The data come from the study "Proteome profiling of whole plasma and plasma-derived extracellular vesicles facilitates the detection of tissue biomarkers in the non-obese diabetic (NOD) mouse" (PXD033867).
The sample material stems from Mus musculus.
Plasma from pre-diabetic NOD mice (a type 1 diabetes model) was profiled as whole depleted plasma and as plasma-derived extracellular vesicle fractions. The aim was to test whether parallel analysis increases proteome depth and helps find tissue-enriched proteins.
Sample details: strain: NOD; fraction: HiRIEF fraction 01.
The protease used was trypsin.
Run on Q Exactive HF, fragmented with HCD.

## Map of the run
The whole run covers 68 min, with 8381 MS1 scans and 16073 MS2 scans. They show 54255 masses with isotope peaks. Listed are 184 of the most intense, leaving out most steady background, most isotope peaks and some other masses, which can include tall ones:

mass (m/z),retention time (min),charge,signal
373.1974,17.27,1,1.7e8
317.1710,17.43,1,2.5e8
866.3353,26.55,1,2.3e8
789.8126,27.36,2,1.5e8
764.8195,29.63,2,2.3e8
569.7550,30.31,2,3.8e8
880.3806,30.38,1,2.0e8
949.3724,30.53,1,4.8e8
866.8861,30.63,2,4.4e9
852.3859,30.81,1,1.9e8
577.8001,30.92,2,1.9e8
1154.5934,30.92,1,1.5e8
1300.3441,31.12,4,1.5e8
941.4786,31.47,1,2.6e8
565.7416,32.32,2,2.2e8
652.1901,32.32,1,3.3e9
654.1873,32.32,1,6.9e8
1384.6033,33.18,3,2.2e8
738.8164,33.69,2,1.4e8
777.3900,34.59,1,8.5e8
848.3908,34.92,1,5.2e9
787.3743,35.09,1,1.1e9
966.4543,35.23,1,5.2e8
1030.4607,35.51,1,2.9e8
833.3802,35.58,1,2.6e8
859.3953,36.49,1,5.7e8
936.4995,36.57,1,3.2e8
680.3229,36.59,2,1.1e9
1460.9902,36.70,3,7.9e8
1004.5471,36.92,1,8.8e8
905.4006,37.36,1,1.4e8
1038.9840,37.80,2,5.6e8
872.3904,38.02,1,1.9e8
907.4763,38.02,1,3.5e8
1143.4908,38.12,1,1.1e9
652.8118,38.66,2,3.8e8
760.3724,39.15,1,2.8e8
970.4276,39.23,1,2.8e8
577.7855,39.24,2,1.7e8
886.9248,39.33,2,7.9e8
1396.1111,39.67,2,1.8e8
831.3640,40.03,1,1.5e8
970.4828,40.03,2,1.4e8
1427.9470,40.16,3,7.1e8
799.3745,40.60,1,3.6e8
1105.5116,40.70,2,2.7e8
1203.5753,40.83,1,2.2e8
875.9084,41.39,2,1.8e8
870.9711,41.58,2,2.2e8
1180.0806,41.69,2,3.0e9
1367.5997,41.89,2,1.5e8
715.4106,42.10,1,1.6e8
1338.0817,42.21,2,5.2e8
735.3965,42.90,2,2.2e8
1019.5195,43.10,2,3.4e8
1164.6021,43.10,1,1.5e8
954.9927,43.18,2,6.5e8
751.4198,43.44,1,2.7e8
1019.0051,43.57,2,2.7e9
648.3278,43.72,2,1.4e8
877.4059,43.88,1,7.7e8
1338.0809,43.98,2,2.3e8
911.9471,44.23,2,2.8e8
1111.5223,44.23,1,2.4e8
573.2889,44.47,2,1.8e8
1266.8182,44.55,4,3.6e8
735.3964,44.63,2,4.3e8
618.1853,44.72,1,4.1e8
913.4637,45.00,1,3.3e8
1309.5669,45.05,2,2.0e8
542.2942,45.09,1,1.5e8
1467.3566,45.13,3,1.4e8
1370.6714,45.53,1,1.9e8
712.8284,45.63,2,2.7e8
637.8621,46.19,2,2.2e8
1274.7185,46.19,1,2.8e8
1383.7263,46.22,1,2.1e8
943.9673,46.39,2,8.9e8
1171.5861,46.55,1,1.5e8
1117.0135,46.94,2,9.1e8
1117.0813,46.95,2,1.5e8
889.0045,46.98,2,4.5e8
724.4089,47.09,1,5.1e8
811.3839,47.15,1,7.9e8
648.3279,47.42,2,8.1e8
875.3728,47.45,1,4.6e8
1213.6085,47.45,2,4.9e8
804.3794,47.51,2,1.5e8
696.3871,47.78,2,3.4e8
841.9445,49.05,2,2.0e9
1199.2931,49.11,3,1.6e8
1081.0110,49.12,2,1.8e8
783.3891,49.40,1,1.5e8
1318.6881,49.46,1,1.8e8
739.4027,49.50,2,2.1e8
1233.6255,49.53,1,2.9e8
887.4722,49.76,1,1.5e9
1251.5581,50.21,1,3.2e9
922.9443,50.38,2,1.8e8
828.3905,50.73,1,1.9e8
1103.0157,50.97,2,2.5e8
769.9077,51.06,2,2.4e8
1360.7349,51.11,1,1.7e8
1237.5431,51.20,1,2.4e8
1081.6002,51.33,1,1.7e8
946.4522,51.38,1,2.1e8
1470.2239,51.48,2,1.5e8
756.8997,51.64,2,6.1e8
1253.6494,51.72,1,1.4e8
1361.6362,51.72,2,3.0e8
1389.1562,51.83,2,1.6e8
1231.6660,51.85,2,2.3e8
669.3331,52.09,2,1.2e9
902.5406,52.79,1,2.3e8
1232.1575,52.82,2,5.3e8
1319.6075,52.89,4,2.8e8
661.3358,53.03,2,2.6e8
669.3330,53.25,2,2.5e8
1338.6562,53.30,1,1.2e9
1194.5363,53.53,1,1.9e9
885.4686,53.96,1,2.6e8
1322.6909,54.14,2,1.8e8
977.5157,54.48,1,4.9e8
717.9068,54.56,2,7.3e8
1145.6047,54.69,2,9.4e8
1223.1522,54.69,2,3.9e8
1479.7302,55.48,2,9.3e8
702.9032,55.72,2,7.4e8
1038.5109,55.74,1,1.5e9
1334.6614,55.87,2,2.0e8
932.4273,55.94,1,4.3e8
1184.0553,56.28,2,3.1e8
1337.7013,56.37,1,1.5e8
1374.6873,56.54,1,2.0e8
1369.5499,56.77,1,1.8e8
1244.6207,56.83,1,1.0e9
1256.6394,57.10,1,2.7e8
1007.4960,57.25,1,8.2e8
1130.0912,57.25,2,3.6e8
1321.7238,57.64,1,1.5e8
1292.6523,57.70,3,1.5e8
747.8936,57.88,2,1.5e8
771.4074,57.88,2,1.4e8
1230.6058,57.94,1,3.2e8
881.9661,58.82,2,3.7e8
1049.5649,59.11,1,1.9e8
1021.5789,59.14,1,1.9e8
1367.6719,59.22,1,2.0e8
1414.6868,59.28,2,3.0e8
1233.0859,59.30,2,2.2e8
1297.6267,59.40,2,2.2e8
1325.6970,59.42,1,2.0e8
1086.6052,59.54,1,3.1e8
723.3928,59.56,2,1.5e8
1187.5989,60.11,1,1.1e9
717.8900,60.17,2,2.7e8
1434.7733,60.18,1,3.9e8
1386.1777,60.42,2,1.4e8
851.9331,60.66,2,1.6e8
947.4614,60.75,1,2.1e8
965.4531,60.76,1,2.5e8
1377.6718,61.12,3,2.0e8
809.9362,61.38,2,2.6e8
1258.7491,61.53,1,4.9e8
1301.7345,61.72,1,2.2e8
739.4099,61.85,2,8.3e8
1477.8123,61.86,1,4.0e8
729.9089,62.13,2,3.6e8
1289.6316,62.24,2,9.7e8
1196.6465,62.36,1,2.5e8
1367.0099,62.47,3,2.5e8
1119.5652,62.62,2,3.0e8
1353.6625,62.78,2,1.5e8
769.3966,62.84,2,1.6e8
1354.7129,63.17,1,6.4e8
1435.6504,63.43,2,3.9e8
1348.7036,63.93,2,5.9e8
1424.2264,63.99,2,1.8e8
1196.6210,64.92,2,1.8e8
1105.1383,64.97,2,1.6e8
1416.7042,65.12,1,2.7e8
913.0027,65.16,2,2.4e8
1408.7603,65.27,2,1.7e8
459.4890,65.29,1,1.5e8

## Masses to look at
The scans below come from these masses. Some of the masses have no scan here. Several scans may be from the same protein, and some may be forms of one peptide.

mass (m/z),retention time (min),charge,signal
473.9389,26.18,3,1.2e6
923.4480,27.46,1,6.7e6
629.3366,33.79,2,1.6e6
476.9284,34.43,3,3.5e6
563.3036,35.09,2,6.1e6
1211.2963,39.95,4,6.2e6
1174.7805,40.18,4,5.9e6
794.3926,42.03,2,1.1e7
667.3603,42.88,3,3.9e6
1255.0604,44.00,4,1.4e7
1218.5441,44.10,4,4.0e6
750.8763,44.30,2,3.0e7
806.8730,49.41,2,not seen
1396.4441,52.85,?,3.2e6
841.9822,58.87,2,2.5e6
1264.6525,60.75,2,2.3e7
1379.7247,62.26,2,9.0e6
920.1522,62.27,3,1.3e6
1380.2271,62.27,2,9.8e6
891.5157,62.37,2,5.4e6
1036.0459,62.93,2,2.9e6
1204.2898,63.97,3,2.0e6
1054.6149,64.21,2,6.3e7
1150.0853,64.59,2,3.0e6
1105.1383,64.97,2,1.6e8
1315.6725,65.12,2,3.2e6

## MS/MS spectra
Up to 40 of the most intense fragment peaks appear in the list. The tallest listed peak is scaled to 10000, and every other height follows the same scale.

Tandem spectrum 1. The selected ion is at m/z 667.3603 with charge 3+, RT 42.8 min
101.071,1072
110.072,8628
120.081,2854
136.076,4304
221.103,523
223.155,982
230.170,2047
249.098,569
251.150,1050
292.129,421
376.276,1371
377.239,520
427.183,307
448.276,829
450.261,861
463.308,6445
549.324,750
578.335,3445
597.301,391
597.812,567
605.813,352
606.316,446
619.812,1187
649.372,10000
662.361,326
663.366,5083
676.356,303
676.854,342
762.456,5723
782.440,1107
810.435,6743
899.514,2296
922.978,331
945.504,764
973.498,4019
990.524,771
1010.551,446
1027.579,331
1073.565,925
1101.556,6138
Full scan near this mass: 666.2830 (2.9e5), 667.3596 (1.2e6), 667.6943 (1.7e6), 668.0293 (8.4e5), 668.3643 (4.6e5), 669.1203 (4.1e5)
Interpreted peaks: 376.276 is y1 +K[TMT6plex], 463.308 is y2 +S, 578.335 is y3 +D, 649.372 is y4 +A, 762.456 is y5 +L, 899.514 is y6 +H, 450.261 is y6(2+), 1027.579 is y7 +Q, 377.239 is b1 +[TMT6plex]-F, 448.276 is b2 +A, 549.324 is b3 +T, 663.366 is b4 +N, 810.435 is b5 +F, 973.498 is b6 +Y, 1101.556 is b7 +Q, 619.812 is b8(2+) +H, 676.356 is b9(2+) +L, 223.155 is y2-H2O(2+), 1010.551 is y7-NH3, 782.440 is a5, 945.504 is a6, 1073.565 is a7, 251.150 is internal-HL, 292.129 is internal-YQ, 101.071 is Imm-Q, 110.072 is Imm-H, 120.081 is Imm-F, 136.076 is Imm-Y, 230.170 is cleaved tag, 676.854 is b9(2+) 13C
Candidate peptides:
- [TMT6plex]-FATNFYQHLADSK[TMT6plex], 0.99
Protein: Antithrombin-III (Serpinc1, P32261)

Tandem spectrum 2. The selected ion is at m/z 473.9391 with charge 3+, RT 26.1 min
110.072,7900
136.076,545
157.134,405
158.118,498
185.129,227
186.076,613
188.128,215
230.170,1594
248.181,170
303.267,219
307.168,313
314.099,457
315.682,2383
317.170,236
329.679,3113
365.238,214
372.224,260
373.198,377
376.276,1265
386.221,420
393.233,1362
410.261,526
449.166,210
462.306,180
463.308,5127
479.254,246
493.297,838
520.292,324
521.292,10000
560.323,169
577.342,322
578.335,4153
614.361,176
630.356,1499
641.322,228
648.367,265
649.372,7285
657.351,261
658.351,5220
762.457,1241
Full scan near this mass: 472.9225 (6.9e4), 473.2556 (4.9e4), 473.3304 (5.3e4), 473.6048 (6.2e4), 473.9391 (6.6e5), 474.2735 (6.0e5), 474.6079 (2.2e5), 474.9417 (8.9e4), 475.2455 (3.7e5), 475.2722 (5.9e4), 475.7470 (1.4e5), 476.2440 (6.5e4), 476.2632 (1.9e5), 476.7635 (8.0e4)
Against scan 1, the neutral mass is about 580.26 Da lighter. Shared peaks include that scan's y1, y2, y3, y4 and y5. Shifted by that mass, divided by the ion's charge: that scan's b6 to 393.233 (b1 here), b7 to 521.292 (b2 here), b8(2+) to 329.679 (b3(2+) here), b9(2+) to 386.221 (b4(2+) here).
Interpreted peaks: 376.276 is y1 +K[TMT6plex], 463.308 is y2 +S, 578.335 is y3 +D, 649.372 is y4 +A, 762.457 is y5 +L, 393.233 is b1 +[TMT6plex]-Y, 521.292 is b2 +Q, 658.351 is b3 +H, 329.679 is b3(2+), 386.221 is b4(2+) +L, 479.254 is b6(2+) +AD, 560.323 is y3-H2O, 641.322 is b3-NH3, 365.238 is a1, 493.297 is a2, 630.356 is a3, 157.134 is internal-LA-CO, 185.129 is internal-LA, 110.072 is Imm-H, 136.076 is Imm-Y, 230.170 is cleaved tag
Candidate peptides:
- [TMT6plex]-YQHLADSK[TMT6plex], 0.99
Protein: Antithrombin-III (Serpinc1, P32261)

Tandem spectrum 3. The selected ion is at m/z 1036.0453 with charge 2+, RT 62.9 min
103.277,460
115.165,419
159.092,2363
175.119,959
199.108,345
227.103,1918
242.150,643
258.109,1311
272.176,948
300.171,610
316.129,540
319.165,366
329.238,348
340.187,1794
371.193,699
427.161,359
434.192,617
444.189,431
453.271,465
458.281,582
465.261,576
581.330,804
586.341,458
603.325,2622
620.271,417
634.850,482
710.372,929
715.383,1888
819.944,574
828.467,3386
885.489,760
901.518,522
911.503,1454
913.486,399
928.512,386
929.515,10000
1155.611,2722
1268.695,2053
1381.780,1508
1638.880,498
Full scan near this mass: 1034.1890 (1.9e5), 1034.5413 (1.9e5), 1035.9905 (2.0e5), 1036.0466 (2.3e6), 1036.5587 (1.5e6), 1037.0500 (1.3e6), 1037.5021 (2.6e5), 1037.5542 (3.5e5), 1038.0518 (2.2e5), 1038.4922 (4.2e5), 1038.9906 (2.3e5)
Interpreted peaks: 329.238 is b1 +[TMT6plex]-V, 458.281 is b2 +E, 586.341 is b3 +Q, 715.383 is b4 +E, 828.467 is b5 +L, 929.515 is b6 +T, 1155.611 is b8 +PE, 1268.695 is b9 +L, 1381.780 is b10 +L, 1638.880 is b12 +QE, 911.503 is b6-H2O, 901.518 is a6, 199.108 is internal-TP, 227.103 is internal-PE, 242.150 is internal-LQ, 258.109 is internal-EQ, 272.176 is internal-WL-CO, 300.171 is internal-WL, 316.129 is internal-EW, 340.187 is internal-PEL, 371.193 is internal-QEL, 444.189 is internal-QEW, 453.271 is internal-PELL, 581.330 is internal-PELLQ, 710.372 is internal-PELLQE, 159.092 is Imm-W
Candidate peptides:
- [TMT6plex]-VEQELTPELLQEWLD, 0.99
Protein: Antithrombin-III (Serpinc1, P32261)

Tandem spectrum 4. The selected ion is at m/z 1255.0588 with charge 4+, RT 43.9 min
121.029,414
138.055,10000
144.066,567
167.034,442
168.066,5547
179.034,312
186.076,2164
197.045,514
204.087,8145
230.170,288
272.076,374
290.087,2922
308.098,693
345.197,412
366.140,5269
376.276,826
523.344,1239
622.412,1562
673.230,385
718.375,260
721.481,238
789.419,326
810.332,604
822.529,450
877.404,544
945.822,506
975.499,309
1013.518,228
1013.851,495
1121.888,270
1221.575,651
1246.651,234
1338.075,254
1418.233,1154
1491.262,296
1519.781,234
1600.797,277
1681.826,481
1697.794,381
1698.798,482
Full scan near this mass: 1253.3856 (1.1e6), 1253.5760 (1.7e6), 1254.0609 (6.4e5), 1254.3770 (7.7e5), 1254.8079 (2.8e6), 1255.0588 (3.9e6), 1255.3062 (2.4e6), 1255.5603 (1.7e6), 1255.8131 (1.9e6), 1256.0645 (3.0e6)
Interpreted peaks: 376.276 is y1 +K[TMT6plex], 523.344 is y2 +F, 622.412 is y3 +V, 721.481 is y4 +V, 822.529 is y5 +T, 345.197 is b1 +[TMT6plex]-D, 138.055 is oxonium HexNAc fragment, 144.066 is oxonium HexNAc fragment, 168.066 is oxonium HexNAc-2H2O, 186.076 is oxonium HexNAc-H2O, 204.087 is oxonium HexNAc, 290.087 is oxonium NeuGc-H2O, 308.098 is oxonium NeuGc, 366.140 is oxonium HexHexNAc, 945.822 is Y1(3+), 1013.518 is Y2(3+), 1418.233 is Y1(2+), 1491.262 is Y1+Fuc(2+), 1519.781 is Y2(2+), 1600.797 is Y3(2+), 1681.826 is Y4(2+), 230.170 is cleaved tag, 1013.851 is Y2(3+) 13C
Candidate peptides:
- [TMT6plex]-DYRPSAGN[Glycan:HexNAc4Hex5Fuc1NeuGc2]NSLYQDTVVFK[TMT6plex] at M+2, 0.90
Protein: Beta-2-glycoprotein 1 (Apoh, Q01339)

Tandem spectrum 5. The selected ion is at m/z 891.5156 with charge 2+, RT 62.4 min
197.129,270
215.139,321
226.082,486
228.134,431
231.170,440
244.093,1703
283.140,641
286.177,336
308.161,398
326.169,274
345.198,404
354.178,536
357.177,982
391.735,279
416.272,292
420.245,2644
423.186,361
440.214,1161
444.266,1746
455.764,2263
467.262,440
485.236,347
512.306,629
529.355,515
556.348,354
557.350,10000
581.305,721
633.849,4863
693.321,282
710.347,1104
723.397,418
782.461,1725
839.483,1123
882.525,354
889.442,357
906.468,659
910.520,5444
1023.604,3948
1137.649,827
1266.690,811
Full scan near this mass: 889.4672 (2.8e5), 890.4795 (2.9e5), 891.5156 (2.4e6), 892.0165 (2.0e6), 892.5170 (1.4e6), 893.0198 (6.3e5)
Interpreted peaks: 231.170 is y2 +LV, 345.198 is b1 +[TMT6plex]-D, 444.266 is b2 +V, 557.350 is b3 +I, 782.461 is b5 +PQ, 839.483 is b6 +G, 910.520 is b7 +A, 1023.604 is b8 +I, 1137.649 is b9 +N, 1266.690 is b10 +E, 416.272 is a2, 529.355 is a3, 882.525 is a7, 197.129 is internal-LT-H2O, 215.139 is internal-LT, 226.082 is internal-NE-H2O, 228.134 is internal-IN, 244.093 is internal-NE, 283.140 is internal-PQG, 286.177 is internal-LTA, 354.178 is internal-PQGA, 357.177 is internal-INE, 467.262 is internal-PQGAI, 581.305 is internal-PQGAIN
Candidate peptides:
- [TMT6plex]-DVIPQGAINELTALV, 0.99
Protein: Antithrombin-III (Serpinc1, P32261)

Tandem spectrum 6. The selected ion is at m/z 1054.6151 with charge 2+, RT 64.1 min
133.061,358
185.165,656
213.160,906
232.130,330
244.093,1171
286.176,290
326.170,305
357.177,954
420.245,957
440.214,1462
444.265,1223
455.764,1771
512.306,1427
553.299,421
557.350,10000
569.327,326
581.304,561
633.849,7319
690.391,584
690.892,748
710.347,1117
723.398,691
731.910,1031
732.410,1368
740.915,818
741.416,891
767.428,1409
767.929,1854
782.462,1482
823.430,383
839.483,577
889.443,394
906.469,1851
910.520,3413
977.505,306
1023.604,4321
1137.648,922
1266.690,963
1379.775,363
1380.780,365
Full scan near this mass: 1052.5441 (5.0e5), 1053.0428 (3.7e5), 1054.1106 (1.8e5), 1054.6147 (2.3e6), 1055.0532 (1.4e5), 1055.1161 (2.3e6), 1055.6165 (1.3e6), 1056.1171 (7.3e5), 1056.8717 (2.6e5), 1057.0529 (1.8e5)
Relative to scan 5, this peptide measures about 326.20 Da heavier. The peaks in common include that scan's b2, b3, b5, b6, b7, b8, b9 and b10.
Interpreted peaks: 133.061 is y1 +N, 232.130 is y2 +V, 444.265 is b2 +[TMT6plex]-DV, 557.350 is b3 +I, 782.462 is b5 +PQ, 839.483 is b6 +G, 910.520 is b7 +A, 1023.604 is b8 +I, 1137.648 is b9 +N, 1266.690 is b10 +E, 1379.775 is b11 +L, 185.165 is internal-VI-CO, 213.160 is internal-VI, 244.093 is internal-NE, 286.176 is internal-LTA, 357.177 is internal-INE, 581.304 is internal-PQGAIN, 1380.780 is b11 13C
Candidate peptides:
- [TMT6plex]-DVIPQGAINELTALVLVN, 0.99
Protein: Antithrombin-III (Serpinc1, P32261)

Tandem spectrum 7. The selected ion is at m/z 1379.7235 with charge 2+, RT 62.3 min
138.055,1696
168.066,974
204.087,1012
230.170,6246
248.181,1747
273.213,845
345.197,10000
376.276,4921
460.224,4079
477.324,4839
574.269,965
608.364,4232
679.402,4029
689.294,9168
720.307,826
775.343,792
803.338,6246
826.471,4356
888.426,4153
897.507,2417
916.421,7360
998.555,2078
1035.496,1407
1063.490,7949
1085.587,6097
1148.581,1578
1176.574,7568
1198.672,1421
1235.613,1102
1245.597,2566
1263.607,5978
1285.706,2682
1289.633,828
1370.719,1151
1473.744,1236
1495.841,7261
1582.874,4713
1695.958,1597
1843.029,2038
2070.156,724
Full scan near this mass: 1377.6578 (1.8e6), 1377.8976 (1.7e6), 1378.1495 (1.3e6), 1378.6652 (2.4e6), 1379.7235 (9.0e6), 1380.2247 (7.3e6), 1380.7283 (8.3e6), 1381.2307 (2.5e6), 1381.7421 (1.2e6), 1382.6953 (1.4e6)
Interpreted peaks: 376.276 is y1 +K[TMT6plex], 477.324 is y2 +T, 608.364 is y3 +M, 679.402 is y4 +A, 826.471 is y5 +F, 897.507 is y6 +A, 998.555 is y7 +T, 1085.587 is y8 +S, 1198.672 is y9 +I, 1285.706 is y10 +S, 1495.841 is y12 +PL, 1582.874 is y13 +S, 1695.958 is y14 +L, 1843.029 is y15 +F, 2070.156 is y17 +NI, 345.197 is b1 +[TMT6plex]-N[Deamidated], 460.224 is b2 +D, 574.269 is b3 +N, 689.294 is b4 +D, 803.338 is b5 +N, 916.421 is b6 +I, 1063.490 is b7 +F, 1176.574 is b8 +L, 1263.607 is b9 +S, 1473.744 is b11 +PL, 1245.597 is b9-H2O, 775.343 is a5, 888.426 is a6, 1035.496 is a7, 1148.581 is a8, 1235.613 is a9, 1370.719 is precursor-H2O(2+), 230.170 is cleaved tag
Candidate peptides:
- [TMT6plex]-N[Deamidated]DNDNIFLSPLSISTAFAMTK[TMT6plex], 0.99
Protein: Antithrombin-III (Serpinc1, P32261)

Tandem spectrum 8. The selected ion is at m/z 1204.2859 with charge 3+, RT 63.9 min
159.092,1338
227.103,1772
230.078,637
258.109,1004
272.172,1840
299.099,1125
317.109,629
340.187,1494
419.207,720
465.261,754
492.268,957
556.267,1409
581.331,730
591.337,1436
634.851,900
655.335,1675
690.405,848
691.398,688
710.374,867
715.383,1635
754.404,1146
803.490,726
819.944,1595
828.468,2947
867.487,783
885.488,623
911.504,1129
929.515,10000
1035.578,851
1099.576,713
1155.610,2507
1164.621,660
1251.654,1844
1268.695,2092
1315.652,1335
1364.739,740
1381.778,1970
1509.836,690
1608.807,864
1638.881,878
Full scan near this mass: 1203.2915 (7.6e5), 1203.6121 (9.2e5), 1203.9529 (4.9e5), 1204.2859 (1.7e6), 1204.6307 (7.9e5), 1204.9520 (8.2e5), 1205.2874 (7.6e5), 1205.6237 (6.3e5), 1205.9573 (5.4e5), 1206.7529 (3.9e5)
Interpreted peaks: 272.172 is y2 +PR, 419.207 is y3 +M[Oxidation], 556.267 is y4 +H, 655.335 is y5 +V, 754.404 is y6 +V, 867.487 is y7 +L, 1099.576 is y9 +TM, 1315.652 is y11 +SE, 715.383 is b4, 828.468 is b5 +L, 929.515 is b6 +T, 1155.610 is b8 +PE, 1268.695 is b9 +L, 1381.778 is b10 +L, 1509.836 is b11 +Q, 1638.881 is b12 +E, 492.268 is y4-CH4SO, 591.337 is y5-CH4SO, 690.405 is y6-CH4SO, 803.490 is y7-CH4SO, 1035.578 is y9-CH4SO, 1164.621 is y10-CH4SO, 1251.654 is y11-CH4SO, 1364.739 is y12-CH4SO, 1608.807 is y14-CH4SO, 911.504 is b6-H2O, 227.103 is internal-PE, 258.109 is internal-EQ, 340.187 is internal-PEL, 581.331 is internal-PELLQ, 710.374 is internal-PELLQE, 159.092 is Imm-W
Candidate peptides:
- [TMT6plex]-VEQELTPELLQEWLDELSETMLVVHM[Oxidation]PR at M+1, 0.99
Protein: Antithrombin-III (Serpinc1, P32261)

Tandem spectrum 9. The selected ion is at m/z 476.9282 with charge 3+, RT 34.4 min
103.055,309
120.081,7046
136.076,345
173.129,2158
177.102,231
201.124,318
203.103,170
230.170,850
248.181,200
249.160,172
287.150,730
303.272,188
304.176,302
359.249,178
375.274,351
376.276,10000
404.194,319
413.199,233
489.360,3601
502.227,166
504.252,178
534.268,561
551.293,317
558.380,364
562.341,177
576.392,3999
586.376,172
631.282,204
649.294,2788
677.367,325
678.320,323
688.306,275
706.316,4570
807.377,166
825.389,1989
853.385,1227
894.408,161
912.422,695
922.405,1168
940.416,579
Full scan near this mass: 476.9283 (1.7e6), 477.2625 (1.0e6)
Interpreted peaks: 376.276 is y1 +K[TMT6plex], 489.360 is y2 +L, 576.392 is y3 +S, 304.176 is b2 +FR, 534.268 is b4 +TE, 649.294 is b5 +D, 706.316 is b6 +G, 853.385 is b7 +F, 940.416 is b8 +S, 359.249 is y1-NH3, 558.380 is y3-H2O, 287.150 is b2-NH3, 631.282 is b5-H2O, 688.306 is b6-H2O, 922.405 is b8-H2O, 678.320 is a6, 825.389 is a7, 912.422 is a8, 173.129 is internal-SL-CO, 201.124 is internal-SL, 502.227 is internal-RTED, 120.081 is Imm-F, 230.170 is cleaved tag
Candidate peptides:
- FRTEDGFSLK[TMT6plex], 0.99
Protein: Antithrombin-III (Serpinc1, P32261)

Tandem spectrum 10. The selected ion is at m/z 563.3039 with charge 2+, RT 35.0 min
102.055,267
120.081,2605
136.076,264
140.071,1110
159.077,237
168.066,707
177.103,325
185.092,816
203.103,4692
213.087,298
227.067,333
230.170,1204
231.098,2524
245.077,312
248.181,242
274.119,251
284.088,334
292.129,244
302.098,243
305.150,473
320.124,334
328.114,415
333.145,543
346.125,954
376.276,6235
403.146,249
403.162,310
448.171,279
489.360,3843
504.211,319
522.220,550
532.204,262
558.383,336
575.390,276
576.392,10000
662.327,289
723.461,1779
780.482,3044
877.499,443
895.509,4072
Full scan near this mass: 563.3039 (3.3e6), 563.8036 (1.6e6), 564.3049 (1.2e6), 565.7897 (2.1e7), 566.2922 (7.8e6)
Relative to scan 9, the neutral mass is about 303.17 Da lighter. Recurring here: scan 9's y1, y2 and y3. Shifted by that mass: scan 9's b4 to 231.098 (b2 here), b5 to 346.125 (b3 here), b6 to 403.146 (b4 here).
Interpreted peaks: 376.276 is y1 +K[TMT6plex], 489.360 is y2 +L, 576.392 is y3 +S, 723.461 is y4 +F, 780.482 is y5 +G, 895.509 is y6 +D, 231.098 is b2 +TE, 346.125 is b3 +D, 403.146 is b4 +G, 558.383 is y3-H2O, 877.499 is y6-H2O, 213.087 is b2-H2O, 328.114 is b3-H2O, 532.204 is b5-H2O, 203.103 is a2, 227.067 is internal-ED-H2O, 245.077 is internal-ED, 274.119 is internal-GFS-H2O, 284.088 is internal-EDG-H2O, 292.129 is internal-GFS, 302.098 is internal-EDG, 320.124 is internal-DGF, 102.055 is Imm-E, 120.081 is Imm-F, 230.170 is cleaved tag
Candidate peptides:
- TEDGFSLK[TMT6plex], 0.99
Protein: Antithrombin-III (Serpinc1, P32261)

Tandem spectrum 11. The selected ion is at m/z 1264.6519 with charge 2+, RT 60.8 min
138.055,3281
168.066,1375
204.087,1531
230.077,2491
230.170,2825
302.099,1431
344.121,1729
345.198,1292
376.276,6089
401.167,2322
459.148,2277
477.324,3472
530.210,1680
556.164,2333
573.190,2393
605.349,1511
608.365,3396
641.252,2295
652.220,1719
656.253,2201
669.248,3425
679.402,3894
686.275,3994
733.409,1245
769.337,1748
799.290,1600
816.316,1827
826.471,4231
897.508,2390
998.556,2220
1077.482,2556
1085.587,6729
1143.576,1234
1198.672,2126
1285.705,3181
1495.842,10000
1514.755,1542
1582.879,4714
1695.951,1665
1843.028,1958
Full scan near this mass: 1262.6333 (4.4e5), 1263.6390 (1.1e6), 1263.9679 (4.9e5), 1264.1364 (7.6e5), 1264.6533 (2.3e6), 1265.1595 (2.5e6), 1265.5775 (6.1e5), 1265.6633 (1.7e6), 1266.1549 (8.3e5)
Compared with scan 7, the neutral mass is about 230.14 Da lighter. Recurring here: that scan's y7, y8, y9, y10, y12, y13, y14 and y15. Moved by the same mass: that scan's b2 to 230.077, b3 to 344.121, b4 to 459.148, b5 to 573.190, b6 to 686.275.
Interpreted peaks: 376.276 is y1 +K[TMT6plex], 477.324 is y2 +T, 608.365 is y3 +M, 679.402 is y4 +A, 826.471 is y5 +F, 897.508 is y6 +A, 998.556 is y7 +T, 1085.587 is y8 +S, 1198.672 is y9 +I, 1285.705 is y10 +S, 1495.842 is y12 +PL, 1582.879 is y13 +S, 1695.951 is y14 +L, 1843.028 is y15 +F, 230.077 is b2 +ND, 344.121 is b3 +N, 459.148 is b4 +D, 573.190 is b5 +N, 686.275 is b6 +I, 556.164 is b5-NH3, 669.248 is b6-NH3, 816.316 is b7-NH3, 230.170 is cleaved tag
Candidate peptides:
- NDNDNIFLSPLSISTAFAMTK[TMT6plex], 0.99
Protein: Antithrombin-III (Serpinc1, P32261)

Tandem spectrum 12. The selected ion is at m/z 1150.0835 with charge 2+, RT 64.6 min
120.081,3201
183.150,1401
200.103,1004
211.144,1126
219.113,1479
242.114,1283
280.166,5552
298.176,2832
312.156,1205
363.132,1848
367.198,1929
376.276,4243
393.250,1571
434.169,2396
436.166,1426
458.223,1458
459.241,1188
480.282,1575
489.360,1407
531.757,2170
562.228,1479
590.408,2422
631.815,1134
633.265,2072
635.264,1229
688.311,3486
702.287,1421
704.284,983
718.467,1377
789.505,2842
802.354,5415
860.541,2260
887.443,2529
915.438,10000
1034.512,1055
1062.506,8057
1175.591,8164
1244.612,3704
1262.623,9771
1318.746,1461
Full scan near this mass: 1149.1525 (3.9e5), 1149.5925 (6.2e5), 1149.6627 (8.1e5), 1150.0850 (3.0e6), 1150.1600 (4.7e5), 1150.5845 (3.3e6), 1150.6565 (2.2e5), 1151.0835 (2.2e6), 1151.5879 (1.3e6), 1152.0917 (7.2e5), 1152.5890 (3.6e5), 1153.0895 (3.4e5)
Interpreted peaks: 459.241 is b2 +[TMT6plex]-ND, 688.311 is b4 +ND, 802.354 is b5 +N, 915.438 is b6 +I, 1062.506 is b7 +F, 1175.591 is b8 +L, 1262.623 is b9 +S, 1244.612 is b9-H2O, 887.443 is a6, 1034.512 is a7, 183.150 is internal-PL-CO, 211.144 is internal-PL, 219.113 is internal-AF, 280.166 is internal-LSP-H2O, 298.176 is internal-LSP, 120.081 is Imm-F
Candidate peptides:
- [TMT6plex]-NDNDNIFLSPLSISTAFAM, 0.90
Protein: Antithrombin-III (Serpinc1, P32261)

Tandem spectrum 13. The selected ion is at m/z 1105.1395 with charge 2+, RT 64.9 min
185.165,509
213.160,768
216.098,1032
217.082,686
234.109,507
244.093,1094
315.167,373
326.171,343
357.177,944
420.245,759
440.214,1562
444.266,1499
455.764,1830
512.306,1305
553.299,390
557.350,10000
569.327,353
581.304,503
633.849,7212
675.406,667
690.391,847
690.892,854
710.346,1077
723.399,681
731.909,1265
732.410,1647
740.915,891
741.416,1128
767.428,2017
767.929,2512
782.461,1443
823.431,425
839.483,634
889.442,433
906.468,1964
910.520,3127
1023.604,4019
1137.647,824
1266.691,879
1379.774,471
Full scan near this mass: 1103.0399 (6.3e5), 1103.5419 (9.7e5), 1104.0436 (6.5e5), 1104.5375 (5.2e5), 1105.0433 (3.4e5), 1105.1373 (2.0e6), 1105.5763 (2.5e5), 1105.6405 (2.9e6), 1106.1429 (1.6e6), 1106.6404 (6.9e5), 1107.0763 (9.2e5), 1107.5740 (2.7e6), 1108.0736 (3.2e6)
Against scan 6, this peptide measures about 101.05 Da heavier. Recurring here: scan 6's b3, b5, b6, b7, b8, b9, b10 and b11. Shifted by that mass: that scan's y1 to 234.109 (y2 here).
Interpreted peaks: 234.109 is y2 +NT, 444.266 is b2 +[TMT6plex]-DV, 557.350 is b3 +I, 782.461 is b5 +PQ, 839.483 is b6 +G, 910.520 is b7 +A, 1023.604 is b8 +I, 1137.647 is b9 +N, 1266.691 is b10 +E, 1379.774 is b11 +L, 216.098 is y2-H2O, 217.082 is y2-NH3, 315.167 is y3-H2O, 185.165 is internal-VI-CO, 213.160 is internal-VI, 244.093 is internal-NE, 357.177 is internal-INE, 581.304 is internal-PQGAIN
Candidate peptides:
- [TMT6plex]-DVIPQGAINELTALVLVNT, 0.99
Protein: Antithrombin-III (Serpinc1, P32261)

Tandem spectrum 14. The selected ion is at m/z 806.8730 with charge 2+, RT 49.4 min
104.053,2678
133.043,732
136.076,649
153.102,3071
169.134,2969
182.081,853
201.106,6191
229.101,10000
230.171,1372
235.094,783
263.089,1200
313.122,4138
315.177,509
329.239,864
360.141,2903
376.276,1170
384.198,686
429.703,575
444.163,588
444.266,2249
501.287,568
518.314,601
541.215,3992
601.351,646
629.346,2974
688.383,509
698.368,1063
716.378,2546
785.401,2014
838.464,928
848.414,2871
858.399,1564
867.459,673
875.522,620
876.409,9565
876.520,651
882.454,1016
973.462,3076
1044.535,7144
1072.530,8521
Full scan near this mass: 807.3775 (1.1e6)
Interpreted peaks: 182.081 is y1 +Y, 313.122 is y2 +M, 444.163 is y3 +M, 541.215 is y4 +P, 329.239 is b1 +[TMT6plex]-V, 444.266 is b2 +D, 501.287 is b3 +G, 629.346 is b4 +Q, 716.378 is b5 +S, 876.409 is b6 +C[Carbamidomethyl], 973.462 is b7 +P, 1072.530 is b8 +V, 698.368 is b5-H2O, 858.399 is b6-H2O, 601.351 is a4, 688.383 is a5, 848.414 is a6, 1044.535 is a8, 201.106 is internal-PM-CO, 229.101 is internal-PM, 235.094 is internal-MM-CO, 263.089 is internal-MM, 360.141 is internal-PMM, 104.053 is Imm-M, 133.043 is Imm-C(cam), 136.076 is Imm-Y, 230.171 is cleaved tag
Candidate peptides:
- [TMT6plex]-VDGQSC[Carbamidomethyl]PVPMMY, 0.99
Protein: Antithrombin-III (Serpinc1, P32261)

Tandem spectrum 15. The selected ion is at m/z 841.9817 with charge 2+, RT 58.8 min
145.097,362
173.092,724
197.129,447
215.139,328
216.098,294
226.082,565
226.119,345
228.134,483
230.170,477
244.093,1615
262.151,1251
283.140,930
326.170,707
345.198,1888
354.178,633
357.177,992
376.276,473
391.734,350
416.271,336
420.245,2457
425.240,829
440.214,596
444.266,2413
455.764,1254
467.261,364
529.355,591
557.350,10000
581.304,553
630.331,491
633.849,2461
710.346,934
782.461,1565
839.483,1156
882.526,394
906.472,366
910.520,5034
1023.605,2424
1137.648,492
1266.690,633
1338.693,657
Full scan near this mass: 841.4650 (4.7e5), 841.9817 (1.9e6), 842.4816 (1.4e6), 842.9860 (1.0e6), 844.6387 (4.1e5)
Relative to scan 5, the neutral mass is about 99.07 Da lighter. Shared peaks include that scan's b2, b3, b5, b6, b7, b8, b9 and b10.
Interpreted peaks: 345.198 is b1 +[TMT6plex]-D, 444.266 is b2 +V, 557.350 is b3 +I, 782.461 is b5 +PQ, 839.483 is b6 +G, 910.520 is b7 +A, 1023.605 is b8 +I, 1137.648 is b9 +N, 1266.690 is b10 +E, 416.271 is a2, 529.355 is a3, 882.526 is a7, 145.097 is internal-TA-CO, 173.092 is internal-TA, 197.129 is internal-LT-H2O, 215.139 is internal-LT, 216.098 is internal-NE-CO, 226.082 is internal-NE-H2O, 226.119 is internal-PQ, 228.134 is internal-IN, 244.093 is internal-NE, 283.140 is internal-PQG, 354.178 is internal-PQGA, 357.177 is internal-INE, 467.261 is internal-PQGAI, 581.304 is internal-PQGAIN, 230.170 is cleaved tag
Candidate peptides:
- [TMT6plex]-DVIPQGAINELTAL, 0.99
Protein: Antithrombin-III (Serpinc1, P32261)

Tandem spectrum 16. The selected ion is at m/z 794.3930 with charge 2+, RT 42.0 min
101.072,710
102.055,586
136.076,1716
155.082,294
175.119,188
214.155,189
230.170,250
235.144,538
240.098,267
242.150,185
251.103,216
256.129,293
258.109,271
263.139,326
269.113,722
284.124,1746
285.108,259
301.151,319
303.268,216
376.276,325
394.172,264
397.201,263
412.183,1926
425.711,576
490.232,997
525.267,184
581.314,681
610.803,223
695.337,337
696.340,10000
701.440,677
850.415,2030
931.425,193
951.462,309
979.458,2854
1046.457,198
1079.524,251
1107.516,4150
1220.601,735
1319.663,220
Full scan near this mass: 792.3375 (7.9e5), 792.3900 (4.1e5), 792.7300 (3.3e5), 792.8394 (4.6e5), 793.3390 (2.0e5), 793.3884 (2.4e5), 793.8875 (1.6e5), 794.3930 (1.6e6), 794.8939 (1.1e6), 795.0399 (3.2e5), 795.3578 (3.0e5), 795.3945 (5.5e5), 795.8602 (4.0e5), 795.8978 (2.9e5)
Interpreted peaks: 269.113 is y2 +YS, 581.314 is b3 +[TMT6plex]-TSY, 696.340 is b4 +D, 850.415 is b6 +PG, 979.458 is b7 +E, 1107.516 is b8 +Q, 1220.601 is b9 +I, 1319.663 is b10 +V, 251.103 is y2-H2O, 951.462 is a7, 1079.524 is a8, 155.082 is internal-PG, 214.155 is internal-QI-CO, 235.144 is internal-VY-CO, 240.098 is internal-EQ-H2O, 242.150 is internal-QI, 258.109 is internal-EQ, 263.139 is internal-VY, 284.124 is internal-PGE, 412.183 is internal-PGEQ, 525.267 is internal-PGEQI, 101.072 is Imm-Q, 102.055 is Imm-E, 136.076 is Imm-Y, 230.170 is cleaved tag
Candidate peptides:
- [TMT6plex]-TSYDPGEQIVYS, 0.99
Protein: Beta-2-glycoprotein 1 (Apoh, Q01339)

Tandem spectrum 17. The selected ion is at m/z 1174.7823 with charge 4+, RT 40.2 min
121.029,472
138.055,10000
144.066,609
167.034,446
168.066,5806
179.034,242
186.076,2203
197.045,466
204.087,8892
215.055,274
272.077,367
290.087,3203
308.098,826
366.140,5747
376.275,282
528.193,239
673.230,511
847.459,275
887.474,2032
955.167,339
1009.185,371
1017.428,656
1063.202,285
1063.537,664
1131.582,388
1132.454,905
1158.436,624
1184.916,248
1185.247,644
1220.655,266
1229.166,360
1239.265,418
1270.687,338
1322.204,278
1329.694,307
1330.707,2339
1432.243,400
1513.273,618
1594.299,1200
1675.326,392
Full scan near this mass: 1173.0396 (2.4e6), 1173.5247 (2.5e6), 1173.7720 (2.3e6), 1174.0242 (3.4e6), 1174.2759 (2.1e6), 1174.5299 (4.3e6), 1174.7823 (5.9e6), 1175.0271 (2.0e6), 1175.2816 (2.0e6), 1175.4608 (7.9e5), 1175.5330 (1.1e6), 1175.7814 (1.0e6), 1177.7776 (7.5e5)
Interpreted peaks: none made
Candidate peptides: no reliable match

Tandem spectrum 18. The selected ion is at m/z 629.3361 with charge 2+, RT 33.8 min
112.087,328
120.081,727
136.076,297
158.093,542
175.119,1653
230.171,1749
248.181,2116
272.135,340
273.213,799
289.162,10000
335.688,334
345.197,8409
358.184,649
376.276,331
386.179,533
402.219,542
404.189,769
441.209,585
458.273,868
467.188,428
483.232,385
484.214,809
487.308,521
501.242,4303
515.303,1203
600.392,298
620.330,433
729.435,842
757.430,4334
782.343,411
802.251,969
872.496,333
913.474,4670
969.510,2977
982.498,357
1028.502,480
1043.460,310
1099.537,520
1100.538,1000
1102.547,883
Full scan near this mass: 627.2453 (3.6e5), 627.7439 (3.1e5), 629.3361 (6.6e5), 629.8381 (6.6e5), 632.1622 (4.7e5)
Interpreted peaks: 175.119 is y1 +R, 289.162 is y3 +GG, 404.189 is y4 +N[Deamidated], 501.242 is y5 +P, 913.474 is y9, 345.197 is b1 +[TMT6plex]-N[Deamidated], 402.219 is b2 +G, 515.303 is b3 +I, 757.430 is b5 +LE, 969.510 is b7 +PN[Deamidated], 158.093 is y1-NH3, 272.135 is y3-NH3, 386.179 is y4-H2O, 484.214 is y5-NH3, 487.308 is a3, 729.435 is a5, 620.330 is precursor-H2O(2+), 112.087 is Imm-R-NH3, 230.171 is cleaved tag
Candidate peptides:
- [TMT6plex]-N[Deamidated]GILEPN[Deamidated]GGR, 0.99
Protein: Hephaestin (Heph, Q9Z0Z4)

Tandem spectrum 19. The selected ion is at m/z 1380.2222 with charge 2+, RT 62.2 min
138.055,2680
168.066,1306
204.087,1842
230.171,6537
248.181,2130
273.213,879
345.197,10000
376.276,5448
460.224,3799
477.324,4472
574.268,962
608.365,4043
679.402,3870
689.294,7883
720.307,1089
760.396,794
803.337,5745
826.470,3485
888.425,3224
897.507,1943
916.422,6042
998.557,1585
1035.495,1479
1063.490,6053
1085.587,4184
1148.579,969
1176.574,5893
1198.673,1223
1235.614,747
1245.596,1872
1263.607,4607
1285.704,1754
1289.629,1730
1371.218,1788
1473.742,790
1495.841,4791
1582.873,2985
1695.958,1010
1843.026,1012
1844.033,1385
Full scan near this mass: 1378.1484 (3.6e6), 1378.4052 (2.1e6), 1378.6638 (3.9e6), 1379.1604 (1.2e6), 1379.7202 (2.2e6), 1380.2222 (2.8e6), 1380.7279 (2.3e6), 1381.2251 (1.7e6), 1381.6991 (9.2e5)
Interpreted peaks: 376.276 is y1 +K[TMT6plex], 477.324 is y2 +T, 608.365 is y3 +M, 679.402 is y4 +A, 826.470 is y5 +F, 897.507 is y6 +A, 998.557 is y7 +T, 1085.587 is y8 +S, 1198.673 is y9 +I, 1285.704 is y10 +S, 1495.841 is y12 +PL, 1582.873 is y13 +S, 1695.958 is y14 +L, 1843.026 is y15 +F, 345.197 is b1 +[TMT6plex]-N[Deamidated], 460.224 is b2 +D, 574.268 is b3 +N, 689.294 is b4 +D, 803.337 is b5 +N, 916.422 is b6 +I, 1063.490 is b7 +F, 1176.574 is b8 +L, 1263.607 is b9 +S, 1473.742 is b11 +PL, 1245.596 is b9-H2O, 888.425 is a6, 1035.495 is a7, 1148.579 is a8, 1235.614 is a9, 1371.218 is precursor-NH3(2+), 230.171 is cleaved tag, 1844.033 is y15 13C
Candidate peptides:
- [TMT6plex]-N[Deamidated]DNDNIFLSPLSISTAFAMTK[TMT6plex] at M+1, 0.90
Protein: Antithrombin-III (Serpinc1, P32261)

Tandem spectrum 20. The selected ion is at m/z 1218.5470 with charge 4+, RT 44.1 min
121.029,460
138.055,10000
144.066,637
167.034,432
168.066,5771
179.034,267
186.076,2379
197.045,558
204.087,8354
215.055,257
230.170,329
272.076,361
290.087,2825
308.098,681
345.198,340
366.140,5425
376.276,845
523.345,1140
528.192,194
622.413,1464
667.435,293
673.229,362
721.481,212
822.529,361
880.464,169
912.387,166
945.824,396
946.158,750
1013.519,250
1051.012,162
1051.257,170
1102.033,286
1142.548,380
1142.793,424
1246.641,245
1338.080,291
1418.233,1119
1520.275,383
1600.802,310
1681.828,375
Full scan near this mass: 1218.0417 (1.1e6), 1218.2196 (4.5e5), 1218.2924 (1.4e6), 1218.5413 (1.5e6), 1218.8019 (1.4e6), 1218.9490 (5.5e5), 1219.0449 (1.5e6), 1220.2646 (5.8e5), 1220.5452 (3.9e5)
Interpreted peaks: 376.276 is y1 +K[TMT6plex], 523.345 is y2 +F, 622.413 is y3 +V, 721.481 is y4 +V, 822.529 is y5 +T, 345.198 is b1 +[TMT6plex]-D, 138.055 is oxonium HexNAc fragment, 144.066 is oxonium HexNAc fragment, 168.066 is oxonium HexNAc-2H2O, 186.076 is oxonium HexNAc-H2O, 204.087 is oxonium HexNAc, 290.087 is oxonium NeuGc-H2O, 308.098 is oxonium NeuGc, 366.140 is oxonium HexHexNAc, 528.192 is oxonium Hex2HexNAc, 945.824 is Y1(3+), 1013.519 is Y2(3+), 1418.233 is Y1(2+), 1600.802 is Y3(2+), 1681.828 is Y4(2+), 230.170 is cleaved tag, 946.158 is Y1(3+) 13C
Candidate peptides:
- [TMT6plex]-DYRPSAGN[Glycan:HexNAc4Hex5NeuGc2]NSLYQDTVVFK[TMT6plex] at M+2, 0.90
Protein: Beta-2-glycoprotein 1 (Apoh, Q01339)

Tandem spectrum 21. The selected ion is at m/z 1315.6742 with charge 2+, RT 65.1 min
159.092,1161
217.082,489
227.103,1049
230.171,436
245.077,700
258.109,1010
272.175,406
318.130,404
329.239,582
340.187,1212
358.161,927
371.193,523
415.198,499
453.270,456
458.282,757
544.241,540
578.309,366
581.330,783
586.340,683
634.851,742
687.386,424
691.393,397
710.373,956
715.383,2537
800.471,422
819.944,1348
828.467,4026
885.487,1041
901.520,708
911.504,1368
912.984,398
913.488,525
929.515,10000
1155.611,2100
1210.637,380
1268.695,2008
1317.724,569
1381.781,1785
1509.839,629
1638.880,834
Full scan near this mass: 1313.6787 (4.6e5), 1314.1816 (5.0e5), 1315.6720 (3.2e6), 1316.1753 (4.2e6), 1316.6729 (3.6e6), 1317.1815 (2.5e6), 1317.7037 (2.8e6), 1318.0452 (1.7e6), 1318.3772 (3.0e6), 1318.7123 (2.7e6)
Compared with scan 3, the neutral mass is about 559.26 Da heavier. Recurring here: that scan's b3, b4, b5, b6, b8, b9, b10 and b12.
Interpreted peaks: 329.239 is b1 +[TMT6plex]-V, 458.282 is b2 +E, 586.340 is b3 +Q, 715.383 is b4 +E, 828.467 is b5 +L, 929.515 is b6 +T, 1155.611 is b8 +PE, 1268.695 is b9 +L, 1381.781 is b10 +L, 1509.839 is b11 +Q, 1638.880 is b12 +E, 318.130 is y3-H2O, 911.504 is b6-H2O, 687.386 is a4, 800.471 is a5, 901.520 is a6, 217.082 is internal-SE, 227.103 is internal-PE, 245.077 is internal-DE, 258.109 is internal-EQ, 340.187 is internal-PEL, 358.161 is internal-LDE, 371.193 is internal-QEL, 415.198 is internal-WLD, 453.270 is internal-PELL, 544.241 is internal-EWLD, 581.330 is internal-PELLQ, 710.373 is internal-PELLQE, 159.092 is Imm-W, 230.171 is cleaved tag
Candidate peptides:
- [TMT6plex]-VEQELTPELLQEWLDELSET, 0.99
Protein: Antithrombin-III (Serpinc1, P32261)

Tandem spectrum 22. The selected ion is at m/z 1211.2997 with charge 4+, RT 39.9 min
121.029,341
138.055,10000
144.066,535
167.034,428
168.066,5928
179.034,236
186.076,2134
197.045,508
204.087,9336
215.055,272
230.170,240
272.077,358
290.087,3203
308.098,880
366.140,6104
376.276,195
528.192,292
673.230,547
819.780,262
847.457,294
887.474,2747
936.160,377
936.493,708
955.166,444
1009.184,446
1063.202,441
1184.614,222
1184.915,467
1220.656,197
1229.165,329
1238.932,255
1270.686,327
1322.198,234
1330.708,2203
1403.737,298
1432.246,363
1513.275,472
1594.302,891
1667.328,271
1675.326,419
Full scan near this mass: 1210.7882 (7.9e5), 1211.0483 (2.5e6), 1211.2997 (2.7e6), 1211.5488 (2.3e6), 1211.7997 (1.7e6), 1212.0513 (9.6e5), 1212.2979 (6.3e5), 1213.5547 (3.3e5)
Interpreted peaks: none made
Candidate peptides: unknown

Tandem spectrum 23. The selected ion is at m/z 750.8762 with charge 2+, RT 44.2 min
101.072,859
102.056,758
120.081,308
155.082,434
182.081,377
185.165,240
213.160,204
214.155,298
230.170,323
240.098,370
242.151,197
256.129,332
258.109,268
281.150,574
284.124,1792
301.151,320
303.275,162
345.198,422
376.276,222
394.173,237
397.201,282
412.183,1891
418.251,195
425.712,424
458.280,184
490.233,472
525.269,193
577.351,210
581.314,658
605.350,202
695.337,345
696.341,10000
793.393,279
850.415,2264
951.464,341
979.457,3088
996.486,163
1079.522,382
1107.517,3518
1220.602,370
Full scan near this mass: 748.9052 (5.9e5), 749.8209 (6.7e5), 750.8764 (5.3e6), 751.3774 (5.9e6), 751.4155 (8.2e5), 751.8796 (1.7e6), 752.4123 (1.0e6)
Against scan 16, the neutral mass is about 87.03 Da lighter. Shared peaks include scan 16's b3, b4, b6, b7, b8 and b9. Moved by the same mass: scan 16's y2 to 182.081 (y1 here).
Interpreted peaks: 182.081 is y1 +Y, 281.150 is y2 +V, 418.251 is b2 +[TMT6plex]-TS, 581.314 is b3 +Y, 696.341 is b4 +D, 793.393 is b5 +P, 850.415 is b6 +G, 979.457 is b7 +E, 1107.517 is b8 +Q, 1220.602 is b9 +I, 951.464 is a7, 1079.522 is a8, 155.082 is internal-PG, 185.165 is internal-IV-CO, 213.160 is internal-IV, 214.155 is internal-QI-CO, 240.098 is internal-EQ-H2O, 242.151 is internal-QI, 258.109 is internal-EQ, 284.124 is internal-PGE, 412.183 is internal-PGEQ, 525.269 is internal-PGEQI, 101.072 is Imm-Q, 102.056 is Imm-E, 230.170 is cleaved tag
Candidate peptides:
- [TMT6plex]-TSYDPGEQIVY, 0.99
Protein: Beta-2-glycoprotein 1 (Apoh, Q01339)

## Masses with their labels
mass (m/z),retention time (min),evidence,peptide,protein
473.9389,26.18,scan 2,[TMT6plex]-YQHLADSK[TMT6plex],Serpinc1
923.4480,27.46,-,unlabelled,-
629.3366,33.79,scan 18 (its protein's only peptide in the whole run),[TMT6plex]-N[Deamidated]GILEPN[Deamidated]GGR,Heph (rests on one peptide)
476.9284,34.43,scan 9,FRTEDGFSLK[TMT6plex],Serpinc1
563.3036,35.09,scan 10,TEDGFSLK[TMT6plex],Serpinc1
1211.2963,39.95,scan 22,unlabelled,-
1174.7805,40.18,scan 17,unlabelled,-
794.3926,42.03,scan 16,[TMT6plex]-TSYDPGEQIVYS,Apoh
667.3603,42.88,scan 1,[TMT6plex]-FATNFYQHLADSK[TMT6plex],Serpinc1
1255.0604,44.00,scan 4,[TMT6plex]-DYRPSAGN[Glycan:HexNAc4Hex5Fuc1NeuGc2]NSLYQDTVVFK[TMT6plex] at M+2,Apoh
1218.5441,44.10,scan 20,[TMT6plex]-DYRPSAGN[Glycan:HexNAc4Hex5NeuGc2]NSLYQDTVVFK[TMT6plex] at M+2,Apoh
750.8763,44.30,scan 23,[TMT6plex]-TSYDPGEQIVY,Apoh
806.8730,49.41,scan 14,[TMT6plex]-VDGQSC[Carbamidomethyl]PVPMMY,Serpinc1
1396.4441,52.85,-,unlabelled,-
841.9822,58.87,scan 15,[TMT6plex]-DVIPQGAINELTAL,Serpinc1
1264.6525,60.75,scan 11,NDNDNIFLSPLSISTAFAMTK[TMT6plex],Serpinc1
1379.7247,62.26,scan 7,[TMT6plex]-N[Deamidated]DNDNIFLSPLSISTAFAMTK[TMT6plex],Serpinc1
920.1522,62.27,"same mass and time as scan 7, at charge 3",[TMT6plex]-N[Deamidated]DNDNIFLSPLSISTAFAMTK[TMT6plex],Serpinc1
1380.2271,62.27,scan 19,[TMT6plex]-N[Deamidated]DNDNIFLSPLSISTAFAMTK[TMT6plex] at M+1,Serpinc1
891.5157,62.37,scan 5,[TMT6plex]-DVIPQGAINELTALV,Serpinc1
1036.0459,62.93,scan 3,[TMT6plex]-VEQELTPELLQEWLD,Serpinc1
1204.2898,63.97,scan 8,[TMT6plex]-VEQELTPELLQEWLDELSETMLVVHM[Oxidation]PR at M+1,Serpinc1
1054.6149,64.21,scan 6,[TMT6plex]-DVIPQGAINELTALVLVN,Serpinc1
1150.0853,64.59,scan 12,[TMT6plex]-NDNDNIFLSPLSISTAFAM,Serpinc1
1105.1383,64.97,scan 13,[TMT6plex]-DVIPQGAINELTALVLVNT,Serpinc1
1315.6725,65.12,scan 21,[TMT6plex]-VEQELTPELLQEWLDELSET,Serpinc1

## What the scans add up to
- Scans 1, 2, 3, 5, 6, 7, 8, 9, 10, 11, 12, 13, 14, 15, 19 and 21: 14 peptides of Antithrombin-III (Serpinc1, P32261). These scans cover residues 91-124, 233-251, 275-286 and 328-365 of its 465 residues.
- Scans 4, 16, 20 and 23: 3 peptides of Beta-2-glycoprotein 1 (Apoh, Q01339). These scans cover residues 39-50 and 155-173 of its 345 residues.